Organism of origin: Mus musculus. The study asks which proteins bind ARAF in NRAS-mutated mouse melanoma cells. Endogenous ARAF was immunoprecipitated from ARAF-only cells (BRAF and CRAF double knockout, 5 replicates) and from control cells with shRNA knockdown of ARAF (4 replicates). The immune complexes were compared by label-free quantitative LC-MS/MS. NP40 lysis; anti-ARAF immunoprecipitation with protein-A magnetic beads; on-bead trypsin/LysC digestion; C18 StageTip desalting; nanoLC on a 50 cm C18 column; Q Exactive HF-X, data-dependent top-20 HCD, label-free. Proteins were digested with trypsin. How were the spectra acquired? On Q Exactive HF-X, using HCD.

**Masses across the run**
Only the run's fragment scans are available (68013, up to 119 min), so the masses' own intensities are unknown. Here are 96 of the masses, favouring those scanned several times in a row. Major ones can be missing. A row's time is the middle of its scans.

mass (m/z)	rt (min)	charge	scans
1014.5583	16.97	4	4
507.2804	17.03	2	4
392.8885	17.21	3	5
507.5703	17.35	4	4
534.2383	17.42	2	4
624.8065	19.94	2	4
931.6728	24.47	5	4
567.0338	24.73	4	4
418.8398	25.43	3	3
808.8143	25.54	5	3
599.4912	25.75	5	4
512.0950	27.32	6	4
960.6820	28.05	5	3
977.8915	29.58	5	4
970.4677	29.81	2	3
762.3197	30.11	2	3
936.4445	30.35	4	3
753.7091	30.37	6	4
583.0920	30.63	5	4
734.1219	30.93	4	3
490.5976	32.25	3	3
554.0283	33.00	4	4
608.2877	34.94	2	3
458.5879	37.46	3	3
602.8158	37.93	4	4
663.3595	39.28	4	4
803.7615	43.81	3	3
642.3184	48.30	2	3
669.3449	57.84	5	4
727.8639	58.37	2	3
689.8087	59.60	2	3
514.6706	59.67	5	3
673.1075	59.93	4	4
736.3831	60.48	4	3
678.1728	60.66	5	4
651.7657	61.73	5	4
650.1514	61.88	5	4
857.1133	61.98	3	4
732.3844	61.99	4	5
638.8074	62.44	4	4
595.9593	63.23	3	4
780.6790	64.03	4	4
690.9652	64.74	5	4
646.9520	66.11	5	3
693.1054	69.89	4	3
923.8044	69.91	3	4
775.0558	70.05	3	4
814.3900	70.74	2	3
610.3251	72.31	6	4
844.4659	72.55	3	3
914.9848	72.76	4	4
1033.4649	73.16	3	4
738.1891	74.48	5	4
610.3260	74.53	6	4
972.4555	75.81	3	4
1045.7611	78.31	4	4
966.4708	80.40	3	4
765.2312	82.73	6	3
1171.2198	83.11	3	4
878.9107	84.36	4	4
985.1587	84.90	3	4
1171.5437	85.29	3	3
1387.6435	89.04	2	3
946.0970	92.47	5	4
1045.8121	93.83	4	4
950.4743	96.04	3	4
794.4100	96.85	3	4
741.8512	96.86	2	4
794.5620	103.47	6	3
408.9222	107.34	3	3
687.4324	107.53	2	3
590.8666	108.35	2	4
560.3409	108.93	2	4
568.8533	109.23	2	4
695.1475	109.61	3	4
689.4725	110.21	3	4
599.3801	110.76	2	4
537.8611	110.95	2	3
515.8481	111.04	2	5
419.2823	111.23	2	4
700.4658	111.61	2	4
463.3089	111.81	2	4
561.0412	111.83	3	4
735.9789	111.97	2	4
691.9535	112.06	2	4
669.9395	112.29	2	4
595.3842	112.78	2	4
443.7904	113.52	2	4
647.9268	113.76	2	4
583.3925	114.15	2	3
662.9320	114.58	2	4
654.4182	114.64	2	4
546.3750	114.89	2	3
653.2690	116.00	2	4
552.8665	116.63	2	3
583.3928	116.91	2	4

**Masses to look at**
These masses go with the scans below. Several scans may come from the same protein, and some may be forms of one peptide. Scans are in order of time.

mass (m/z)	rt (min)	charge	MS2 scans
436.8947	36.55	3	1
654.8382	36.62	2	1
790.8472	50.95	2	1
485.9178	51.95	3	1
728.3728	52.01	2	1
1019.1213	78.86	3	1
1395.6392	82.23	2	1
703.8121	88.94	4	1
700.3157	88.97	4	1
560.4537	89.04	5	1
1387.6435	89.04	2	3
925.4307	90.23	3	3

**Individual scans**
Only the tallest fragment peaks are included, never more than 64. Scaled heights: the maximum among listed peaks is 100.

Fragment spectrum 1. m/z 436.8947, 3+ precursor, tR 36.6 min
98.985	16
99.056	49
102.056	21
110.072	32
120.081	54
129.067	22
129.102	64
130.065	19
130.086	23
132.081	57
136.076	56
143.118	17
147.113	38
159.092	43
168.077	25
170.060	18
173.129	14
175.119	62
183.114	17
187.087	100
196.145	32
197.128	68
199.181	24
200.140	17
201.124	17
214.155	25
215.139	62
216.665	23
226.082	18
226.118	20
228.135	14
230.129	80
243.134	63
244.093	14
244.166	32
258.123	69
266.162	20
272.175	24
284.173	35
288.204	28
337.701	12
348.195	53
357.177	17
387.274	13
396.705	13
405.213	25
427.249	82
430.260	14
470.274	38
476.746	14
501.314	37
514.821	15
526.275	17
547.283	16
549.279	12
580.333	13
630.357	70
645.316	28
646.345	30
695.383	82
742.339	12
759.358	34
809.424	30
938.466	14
Ions assigned: 147.113 y1 | 284.173 y2 | 470.274 y4 | 695.383 y6 | 348.195 y6 2+ | 809.424 y7 | 405.213 y7 2+ | 938.466 y8 | 526.275 y9 2+ | 258.123 b2 | 129.102 y1-H2O | 130.086 y1-NH3 | 266.162 y2-H2O | 396.705 y7-NH3 2+ | 230.129 a2 | 357.177 internal LEN | 549.279 internal PQSVH | 102.056 imm. E | 110.072 imm. H | 159.092 imm. W
Best match: AWLENPQSVHK
Estimated confidence: confident
Protein: 2-oxoglutarate dehydrogenase-like, mitochondrial (Ogdhl, B2RXT3)

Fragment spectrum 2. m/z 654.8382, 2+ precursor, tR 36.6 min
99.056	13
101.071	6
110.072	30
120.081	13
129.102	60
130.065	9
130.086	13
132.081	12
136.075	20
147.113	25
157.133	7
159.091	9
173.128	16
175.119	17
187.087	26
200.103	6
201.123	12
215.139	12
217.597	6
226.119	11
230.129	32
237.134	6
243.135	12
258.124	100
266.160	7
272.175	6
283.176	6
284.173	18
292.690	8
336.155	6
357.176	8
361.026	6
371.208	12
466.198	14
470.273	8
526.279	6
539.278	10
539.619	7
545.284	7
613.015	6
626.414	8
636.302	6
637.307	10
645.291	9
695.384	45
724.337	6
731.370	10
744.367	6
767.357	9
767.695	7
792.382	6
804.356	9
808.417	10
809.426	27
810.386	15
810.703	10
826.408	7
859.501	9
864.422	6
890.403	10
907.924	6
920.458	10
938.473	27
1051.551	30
The same neutral mass as scan 1, in a different charge state and at about the same time. Shared peaks include scan 1's b2, y1, y2, y4, y6, y7, y8 and y9 2+.
Ions assigned: 147.113 y1 | 284.173 y2 | 470.273 y4 | 695.384 y6 | 809.426 y7 | 938.473 y8 | 1051.551 y9 | 526.279 y9 2+ | 258.124 b2 | 371.208 b3 | 129.102 y1-H2O | 130.086 y1-NH3 | 266.160 y2-H2O | 920.458 y8-H2O | 230.129 a2 | 215.139 internal LE-CO | 226.119 internal PQ | 237.134 internal VH | 243.135 internal LE | 357.176 internal LEN | 101.071 imm. Q | 110.072 imm. H | 159.091 imm. W
Best match: AWLENPQSVHK
Estimated confidence: confident
Protein: 2-oxoglutarate dehydrogenase-like, mitochondrial (Ogdhl, B2RXT3)

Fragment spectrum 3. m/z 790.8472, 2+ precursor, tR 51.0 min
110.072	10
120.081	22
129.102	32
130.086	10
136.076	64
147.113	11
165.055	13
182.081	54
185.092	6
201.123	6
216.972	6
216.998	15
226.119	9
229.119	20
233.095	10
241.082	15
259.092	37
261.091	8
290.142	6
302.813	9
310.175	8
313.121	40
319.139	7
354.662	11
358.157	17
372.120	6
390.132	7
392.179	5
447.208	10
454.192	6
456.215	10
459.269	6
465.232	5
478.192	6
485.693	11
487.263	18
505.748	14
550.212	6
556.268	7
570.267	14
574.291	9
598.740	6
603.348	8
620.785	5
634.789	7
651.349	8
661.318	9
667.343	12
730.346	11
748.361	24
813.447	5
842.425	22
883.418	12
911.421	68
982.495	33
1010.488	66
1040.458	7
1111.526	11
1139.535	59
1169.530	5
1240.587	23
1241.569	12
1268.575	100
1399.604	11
Ions assigned: 182.081 y1 | 313.121 y2 | 487.263 b5 | 574.291 b6 | 661.318 b7 | 748.361 b8 | 911.421 b9 | 456.215 b9 2+ | 1010.488 b10 | 505.748 b10 2+ | 1139.535 b11 | 570.267 b11 2+ | 1268.575 b12 | 634.789 b12 2+ | 1399.604 b13 | 730.346 b8-H2O | 447.208 b9-H2O 2+ | 459.269 a5 | 982.495 a10 | 1240.587 a12 | 201.123 internal VE-CO | 229.119 internal VE | 233.095 internal EM-CO | 241.082 internal EE-H2O | 259.092 internal EE | 261.091 internal EM | 372.120 internal EEM-H2O | 390.132 internal EEM | 392.179 internal YVE | 136.076 imm. Y
Best match: SRSGVSSSYVEEMY
Estimated confidence: confident
Protein: 2-oxoglutarate dehydrogenase-like, mitochondrial (Ogdhl, B2RXT3)

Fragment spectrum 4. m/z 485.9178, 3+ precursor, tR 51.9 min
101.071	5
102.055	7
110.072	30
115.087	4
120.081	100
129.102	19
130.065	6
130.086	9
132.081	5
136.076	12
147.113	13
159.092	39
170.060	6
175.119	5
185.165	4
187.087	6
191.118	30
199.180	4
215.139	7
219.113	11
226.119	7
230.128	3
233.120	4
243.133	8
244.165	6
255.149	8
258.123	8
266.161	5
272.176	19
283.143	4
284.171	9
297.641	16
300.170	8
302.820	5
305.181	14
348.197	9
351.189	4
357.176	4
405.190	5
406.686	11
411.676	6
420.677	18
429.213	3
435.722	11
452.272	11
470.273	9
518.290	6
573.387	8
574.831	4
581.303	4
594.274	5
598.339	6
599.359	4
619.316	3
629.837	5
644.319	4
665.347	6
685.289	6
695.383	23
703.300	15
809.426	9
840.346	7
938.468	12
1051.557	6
Against scan 1, this peptide measures about 147.07 Da heavier. Recurring here: that scan's y1, y2, y4, y6, y6 2+, y7 and y8. Shifted by that mass: scan 1's b2 to 405.190 (b3 here).
Ions assigned: 147.113 y1 | 284.171 y2 | 470.273 y4 | 695.383 y6 | 348.197 y6 2+ | 809.426 y7 | 938.468 y8 | 1051.557 y9 | 351.189 y9 3+ | 619.316 y10 2+ | 219.113 b2 | 405.190 b3 | 129.102 y1-H2O | 130.086 y1-NH3 | 266.161 y2-H2O | 581.303 y5-NH3 | 191.118 a2 | 215.139 internal LE-CO | 226.119 internal PQ | 230.128 internal AW-CO | 243.133 internal LE | 258.123 internal AW | 272.176 internal WL-CO | 300.170 internal WL | 357.176 internal LEN | 429.213 internal WLE | 101.071 imm. Q | 102.055 imm. E | 110.072 imm. H | 120.081 imm. F | 159.092 imm. W
Best match: FAWLENPQSVHK
Estimated confidence: confident
Protein: 2-oxoglutarate dehydrogenase-like, mitochondrial (Ogdhl, B2RXT3)

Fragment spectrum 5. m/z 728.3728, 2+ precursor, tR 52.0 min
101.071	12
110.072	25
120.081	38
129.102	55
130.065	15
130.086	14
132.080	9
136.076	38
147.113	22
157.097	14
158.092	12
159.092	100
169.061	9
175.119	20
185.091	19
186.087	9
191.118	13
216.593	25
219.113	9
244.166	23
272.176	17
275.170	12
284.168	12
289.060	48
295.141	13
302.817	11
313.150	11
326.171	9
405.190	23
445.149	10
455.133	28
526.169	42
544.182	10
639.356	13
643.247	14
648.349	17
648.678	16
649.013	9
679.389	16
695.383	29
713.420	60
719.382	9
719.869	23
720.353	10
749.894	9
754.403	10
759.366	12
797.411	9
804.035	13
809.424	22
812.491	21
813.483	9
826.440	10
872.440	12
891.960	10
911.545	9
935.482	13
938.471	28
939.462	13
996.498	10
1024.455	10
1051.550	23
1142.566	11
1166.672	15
The same neutral mass as scan 4, at another charge and at about the same time. Shared peaks include that scan's b2, b3, y1, y2, y6, y7, y8 and y9.
Ions assigned: 147.113 y1 | 284.168 y2 | 695.383 y6 | 809.424 y7 | 938.471 y8 | 1051.550 y9 | 219.113 b2 | 405.190 b3 | 129.102 y1-H2O | 130.086 y1-NH3 | 191.118 a2 | 295.141 internal PQS-H2O | 313.150 internal PQS | 101.071 imm. Q | 110.072 imm. H | 120.081 imm. F | 159.092 imm. W
Best match: FAWLENPQSVHK
Estimated confidence: confident
Protein: 2-oxoglutarate dehydrogenase-like, mitochondrial (Ogdhl, B2RXT3)

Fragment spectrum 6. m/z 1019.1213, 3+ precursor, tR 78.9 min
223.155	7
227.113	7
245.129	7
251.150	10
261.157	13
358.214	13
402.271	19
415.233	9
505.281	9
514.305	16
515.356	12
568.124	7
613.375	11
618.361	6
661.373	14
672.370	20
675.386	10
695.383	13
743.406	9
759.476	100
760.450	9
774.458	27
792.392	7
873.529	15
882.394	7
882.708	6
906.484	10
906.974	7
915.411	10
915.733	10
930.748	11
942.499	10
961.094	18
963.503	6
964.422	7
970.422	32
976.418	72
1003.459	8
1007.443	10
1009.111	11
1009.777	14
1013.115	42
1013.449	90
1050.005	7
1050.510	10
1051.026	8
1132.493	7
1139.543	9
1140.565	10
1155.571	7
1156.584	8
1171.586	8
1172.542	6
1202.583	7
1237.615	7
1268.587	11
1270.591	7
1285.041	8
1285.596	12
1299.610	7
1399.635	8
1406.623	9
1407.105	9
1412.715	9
Ions assigned: 695.383 y6 | 976.418 y8 | 1285.041 y21 2+ | 1406.623 y24 2+ | 1139.543 b11 | 1268.587 b12 | 1399.635 b13 | 792.392 y7-NH3 | 227.113 b2-NH3 | 882.394 b16-NH3 2+ | 1013.115 parent-H2O 3+ | 1013.449 parent-NH3 3+
Best match: SRSGVSSSYVEEMYFAWLENPQSVHK, carrying a calcium ion in place of two protons (+37.947 Da) at an undetermined site
Estimated confidence: tentative
Protein: 2-oxoglutarate dehydrogenase-like, mitochondrial (Ogdhl, B2RXT3), if the peptide is right

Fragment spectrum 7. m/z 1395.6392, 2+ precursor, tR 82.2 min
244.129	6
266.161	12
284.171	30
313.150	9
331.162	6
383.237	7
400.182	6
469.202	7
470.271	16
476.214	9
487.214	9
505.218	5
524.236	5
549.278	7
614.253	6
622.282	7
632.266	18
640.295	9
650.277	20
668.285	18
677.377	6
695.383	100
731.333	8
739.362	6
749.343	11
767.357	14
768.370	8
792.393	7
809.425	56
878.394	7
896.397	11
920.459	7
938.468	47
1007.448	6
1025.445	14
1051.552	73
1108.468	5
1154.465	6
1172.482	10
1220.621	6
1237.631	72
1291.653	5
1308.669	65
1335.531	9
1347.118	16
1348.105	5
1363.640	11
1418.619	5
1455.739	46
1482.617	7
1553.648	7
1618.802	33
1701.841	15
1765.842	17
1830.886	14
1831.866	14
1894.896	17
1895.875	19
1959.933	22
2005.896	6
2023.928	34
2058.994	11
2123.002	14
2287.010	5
Relative to scan 4, this peptide measures about 1334.53 Da heavier. Shared peaks include scan 4's y2, y4, y6, y7, y8 and y9. Moved by the same mass: that scan's b2 to 1553.648 (b14 here).
Ions assigned: 284.171 y2 | 383.237 y3 | 470.271 y4 | 695.383 y6 | 809.425 y7 | 938.468 y8 | 1051.552 y9 | 1237.631 y10 | 1308.669 y11 | 1455.739 y12 | 1618.802 y13 | 1765.842 y14 | 1894.896 y15 | 2023.928 y16 | 2123.002 y17 | 244.129 b3 | 331.162 b4 | 505.218 b6 | 668.285 b7 | 767.357 b8 | 896.397 b9 | 1025.445 b10 | 1172.482 b11 | 1335.531 b12 | 1482.617 b13 | 1553.648 b14 | 266.161 y2-H2O | 677.377 y6-H2O | 792.393 y7-NH3 | 920.459 y8-H2O | 1220.621 y10-NH3 | 1291.653 y11-NH3 | 1701.841 y14-CH4SO | 1830.886 y15-CH4SO | 1959.933 y16-CH4SO | 2005.896 y16-H2O | 2058.994 y17-CH4SO | 313.150 b4-H2O | 400.182 b5-H2O | 487.214 b6-H2O | 650.277 b7-H2O | 749.343 b8-H2O | 878.394 b9-H2O | 1154.465 b11-H2O | 1418.619 b13-CH4SO | 640.295 a7 | 739.362 a8 | 1363.640 parent-CH4SO 2+ | 469.202 internal ENPQ | 549.278 internal PQSVH
Best match: SGVSSSYVEEM[Oxidation]YFAWLENPQSVHK
Estimated confidence: confident
Protein: 2-oxoglutarate dehydrogenase-like, mitochondrial (Ogdhl, B2RXT3)

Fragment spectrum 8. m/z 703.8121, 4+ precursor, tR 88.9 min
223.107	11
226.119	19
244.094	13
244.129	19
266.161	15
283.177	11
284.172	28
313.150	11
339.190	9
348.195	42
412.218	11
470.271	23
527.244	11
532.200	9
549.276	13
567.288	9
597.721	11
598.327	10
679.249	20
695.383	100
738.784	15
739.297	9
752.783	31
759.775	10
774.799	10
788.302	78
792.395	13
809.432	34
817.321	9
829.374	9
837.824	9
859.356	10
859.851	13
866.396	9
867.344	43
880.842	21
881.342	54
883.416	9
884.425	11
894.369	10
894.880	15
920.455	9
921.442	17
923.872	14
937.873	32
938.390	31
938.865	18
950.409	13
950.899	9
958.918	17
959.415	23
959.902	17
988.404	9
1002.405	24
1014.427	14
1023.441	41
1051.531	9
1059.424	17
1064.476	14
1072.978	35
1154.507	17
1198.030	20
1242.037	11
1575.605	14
Against scan 7, the neutral mass is about 21.96 Da heavier. Shared peaks include that scan's b3, y2, y4, y6 and y7. Shifted by that mass: that scan's b14 to 1575.605.
Ions assigned: 284.172 y2 | 470.271 y4 | 598.327 y5 | 695.383 y6 | 348.195 y6 2+ | 809.432 y7 | 958.918 y15 2+ | 1023.441 y16 2+ | 1072.978 y17 2+ | 1154.507 y18 2+ | 1198.030 y19 2+ | 244.129 b3 | 1575.605 b14 | 266.161 y2-H2O | 339.190 y6-H2O 2+ | 792.395 y7-NH3 | 920.455 y8-H2O | 921.442 y8-NH3 | 950.409 y15-NH3 2+ | 1014.427 y16-H2O 2+ | 226.119 b3-H2O | 313.150 b4-H2O | 244.094 internal EN | 412.218 internal PQSV | 549.276 internal PQSVH | 959.415 y15 2+ M+1
Best match: SGVSSSYVEEMYFAWLENPQSVHK plus a calcium ion in place of two protons (+37.947 Da), site not determined
Estimated confidence: fairly confident
Protein: 2-oxoglutarate dehydrogenase-like, mitochondrial (Ogdhl, B2RXT3)

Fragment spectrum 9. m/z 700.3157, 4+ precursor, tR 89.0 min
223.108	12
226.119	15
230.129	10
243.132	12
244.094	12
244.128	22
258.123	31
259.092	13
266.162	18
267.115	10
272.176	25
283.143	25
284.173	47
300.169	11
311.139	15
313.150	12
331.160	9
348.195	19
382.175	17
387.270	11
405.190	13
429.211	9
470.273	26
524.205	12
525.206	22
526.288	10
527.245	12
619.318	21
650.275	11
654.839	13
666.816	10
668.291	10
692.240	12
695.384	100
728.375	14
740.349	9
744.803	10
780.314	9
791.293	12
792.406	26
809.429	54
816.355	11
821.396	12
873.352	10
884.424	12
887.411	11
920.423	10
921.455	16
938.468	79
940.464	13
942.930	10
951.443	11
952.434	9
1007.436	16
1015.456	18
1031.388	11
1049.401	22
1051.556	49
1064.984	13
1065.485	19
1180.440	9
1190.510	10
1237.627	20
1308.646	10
Compared with scan 7, the neutral mass is about 7.97 Da heavier. Recurring here: that scan's b7, y2, y4, y6, y7, y8, y9 and y10. Shifted by that mass: scan 7's b11 to 1180.440.
Ions assigned: 284.173 y2 | 470.273 y4 | 695.384 y6 | 348.195 y6 2+ | 809.429 y7 | 938.468 y8 | 1051.556 y9 | 526.288 y9 2+ | 1237.627 y10 | 619.318 y10 2+ | 654.839 y11 2+ | 728.375 y12 2+ | 244.128 b3 | 331.160 b4 | 668.291 b7 | 1049.401 b10 | 1180.440 b11 | 266.162 y2-H2O | 792.406 y7-NH3 | 921.455 y8-NH3 | 942.930 y15-H2O 2+ | 1007.436 y16-H2O 2+ | 226.119 b3-H2O | 313.150 b4-H2O | 650.275 b7-H2O | 1031.388 b10-H2O | 230.129 internal AW-CO | 243.132 internal LE | 244.094 internal EN | 258.123 internal AW | 272.176 internal WL-CO | 283.143 internal YF-CO | 300.169 internal WL | 311.139 internal YF | 382.175 internal YFA | 405.190 internal FAW | 429.211 internal WLE
Best match: SGVSSSYVEEMYFAWLENPQSVHK with an aluminium ion in place of three protons (+23.958 Da); the site is not settled
Estimated confidence: fairly confident
Protein: 2-oxoglutarate dehydrogenase-like, mitochondrial (Ogdhl, B2RXT3)

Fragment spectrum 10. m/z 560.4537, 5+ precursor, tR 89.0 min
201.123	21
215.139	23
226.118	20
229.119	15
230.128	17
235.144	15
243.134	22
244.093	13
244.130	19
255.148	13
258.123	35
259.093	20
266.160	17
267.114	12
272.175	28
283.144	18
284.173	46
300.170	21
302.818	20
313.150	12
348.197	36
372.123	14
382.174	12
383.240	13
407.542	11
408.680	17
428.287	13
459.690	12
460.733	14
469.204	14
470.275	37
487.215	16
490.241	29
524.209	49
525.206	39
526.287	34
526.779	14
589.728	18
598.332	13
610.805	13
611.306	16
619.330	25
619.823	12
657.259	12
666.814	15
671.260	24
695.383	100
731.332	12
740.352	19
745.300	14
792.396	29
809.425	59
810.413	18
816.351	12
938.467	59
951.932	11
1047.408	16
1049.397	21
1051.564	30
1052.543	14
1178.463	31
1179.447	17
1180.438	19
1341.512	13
The same neutral mass as scan 9, in a different charge state and at about the same time. Recurring here: scan 9's y4, y6, y6 2+, y7, y8, y9, y9 2+ and y10 2+.
Ions assigned: 284.173 y2 | 383.240 y3 | 470.275 y4 | 598.332 y5 | 695.383 y6 | 348.197 y6 2+ | 809.425 y7 | 938.467 y8 | 1051.564 y9 | 526.287 y9 2+ | 619.330 y10 2+ | 951.932 y15 2+ | 244.130 b3 | 1049.397 b10 | 1180.438 b11 | 266.160 y2-H2O | 792.396 y7-NH3 | 460.733 y8-H2O 2+ | 610.805 y10-NH3 2+ | 226.118 b3-H2O | 313.150 b4-H2O | 487.215 b6-H2O | 201.123 internal VE-CO | 215.139 internal LE-CO | 229.119 internal VE | 230.128 internal AW-CO | 243.134 internal LE | 244.093 internal EN | 258.123 internal AW | 272.175 internal WL-CO | 300.170 internal WL | 469.204 internal ENPQ | 611.306 y10-NH3 2+ M+1
Best match: SGVSSSYVEEMYFAWLENPQSVHK and an aluminium ion in place of three protons (+23.958 Da), position not fixed by the fragments
Estimated confidence: fairly confident
Protein: 2-oxoglutarate dehydrogenase-like, mitochondrial (Ogdhl, B2RXT3)

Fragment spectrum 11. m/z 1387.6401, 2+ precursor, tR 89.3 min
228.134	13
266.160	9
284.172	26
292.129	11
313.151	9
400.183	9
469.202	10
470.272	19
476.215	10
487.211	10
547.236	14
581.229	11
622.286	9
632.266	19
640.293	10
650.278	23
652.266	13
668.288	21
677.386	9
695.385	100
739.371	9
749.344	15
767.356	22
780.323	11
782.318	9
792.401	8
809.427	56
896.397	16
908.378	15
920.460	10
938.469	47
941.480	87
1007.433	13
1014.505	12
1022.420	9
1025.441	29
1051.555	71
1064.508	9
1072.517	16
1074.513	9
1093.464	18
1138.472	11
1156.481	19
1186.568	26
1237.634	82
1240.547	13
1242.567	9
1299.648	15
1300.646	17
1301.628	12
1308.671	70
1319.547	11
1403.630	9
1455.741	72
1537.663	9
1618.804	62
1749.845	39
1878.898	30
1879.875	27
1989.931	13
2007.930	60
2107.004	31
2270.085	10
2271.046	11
Relative to scan 7, the neutral mass is about 16.00 Da lighter. Shared peaks include scan 7's y6, y7, y8, y9, y10, y11, y12 and y13. Shifted by that mass: that scan's b11 to 1156.481, b12 to 1319.547, b14 to 1537.663, y14 to 1749.845, y15 to 1878.898.
Ions assigned: 284.172 y2 | 470.272 y4 | 695.385 y6 | 809.427 y7 | 938.469 y8 | 1051.555 y9 | 1237.634 y10 | 1308.671 y11 | 1455.741 y12 | 1618.804 y13 | 1749.845 y14 | 1878.898 y15 | 2007.930 y16 | 2107.004 y17 | 668.288 b7 | 767.356 b8 | 896.397 b9 | 1025.441 b10 | 1156.481 b11 | 1319.547 b12 | 1537.663 b14 | 266.160 y2-H2O | 792.401 y7-NH3 | 920.460 y8-H2O | 1989.931 y16-H2O | 313.151 b4-H2O | 400.183 b5-H2O | 487.211 b6-H2O | 650.278 b7-H2O | 749.344 b8-H2O | 1007.433 b10-H2O | 1138.472 b11-H2O | 640.293 a7 | 469.202 internal ENPQ
Best match: SGVSSSYVEEMYFAWLENPQSVHK
Estimated confidence: confident
Protein: 2-oxoglutarate dehydrogenase-like, mitochondrial (Ogdhl, B2RXT3)

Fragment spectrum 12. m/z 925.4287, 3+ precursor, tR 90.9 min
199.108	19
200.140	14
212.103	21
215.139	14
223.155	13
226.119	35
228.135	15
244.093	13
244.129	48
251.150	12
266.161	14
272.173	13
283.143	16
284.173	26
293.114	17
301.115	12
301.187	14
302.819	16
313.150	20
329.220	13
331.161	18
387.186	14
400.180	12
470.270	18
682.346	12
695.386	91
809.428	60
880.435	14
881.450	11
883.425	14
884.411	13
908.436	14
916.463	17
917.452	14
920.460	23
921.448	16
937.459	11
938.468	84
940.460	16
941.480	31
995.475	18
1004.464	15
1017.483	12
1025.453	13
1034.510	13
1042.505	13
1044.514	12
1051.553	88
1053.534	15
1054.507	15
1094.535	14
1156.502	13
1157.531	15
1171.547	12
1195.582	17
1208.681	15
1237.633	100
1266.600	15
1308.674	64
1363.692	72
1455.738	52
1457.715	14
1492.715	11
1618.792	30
The same neutral mass as scan 11, at another charge, but 2 min later. The peaks in common include scan 11's y6, y7, y8, y9, y10, y11, y12 and y13.
Ions assigned: 284.173 y2 | 470.270 y4 | 695.386 y6 | 809.428 y7 | 938.468 y8 | 1051.553 y9 | 1237.633 y10 | 1308.674 y11 | 1455.738 y12 | 1618.792 y13 | 1004.464 y16 2+ | 244.129 b3 | 331.161 b4 | 1025.453 b10 | 1156.502 b11 | 266.161 y2-H2O | 920.460 y8-H2O | 921.448 y8-NH3 | 1034.510 y9-NH3 | 995.475 y16-H2O 2+ | 226.119 b3-H2O | 313.150 b4-H2O | 400.180 b5-H2O | 212.103 internal NP | 244.093 internal EN
Best match: SGVSSSYVEEMYFAWLENPQSVHK
Estimated confidence: confident
Protein: 2-oxoglutarate dehydrogenase-like, mitochondrial (Ogdhl, B2RXT3)

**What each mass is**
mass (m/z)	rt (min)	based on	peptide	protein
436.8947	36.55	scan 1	AWLENPQSVHK	Ogdhl
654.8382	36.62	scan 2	AWLENPQSVHK	Ogdhl
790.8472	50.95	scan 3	SRSGVSSSYVEEMY	Ogdhl
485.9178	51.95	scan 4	FAWLENPQSVHK	Ogdhl
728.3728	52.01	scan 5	FAWLENPQSVHK	Ogdhl
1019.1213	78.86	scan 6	SRSGVSSSYVEEMYFAWLENPQSVHK and a calcium ion in place of two protons (+37.947 Da), position not fixed by the fragments (only a guess)	Ogdhl, if the peptide is right
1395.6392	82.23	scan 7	SGVSSSYVEEM[Oxidation]YFAWLENPQSVHK	Ogdhl
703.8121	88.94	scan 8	SGVSSSYVEEMYFAWLENPQSVHK and a calcium ion in place of two protons (+37.947 Da), position not fixed by the fragments	Ogdhl
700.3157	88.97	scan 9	SGVSSSYVEEMYFAWLENPQSVHK with an aluminium ion in place of three protons (+23.958 Da); the site is not settled	Ogdhl
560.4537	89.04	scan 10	SGVSSSYVEEMYFAWLENPQSVHK with an aluminium ion in place of three protons (+23.958 Da); the site is not settled	Ogdhl
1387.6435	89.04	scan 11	SGVSSSYVEEMYFAWLENPQSVHK	Ogdhl
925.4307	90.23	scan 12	SGVSSSYVEEMYFAWLENPQSVHK	Ogdhl

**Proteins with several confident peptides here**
- Scans 1, 2, 3, 4, 5, 7, 8, 9, 10, 11 and 12: 4 peptides of 2-oxoglutarate dehydrogenase-like, mitochondrial (Ogdhl, B2RXT3). These scans cover residues 43-68 of its 1010 residues. Scan 6 may belong here too.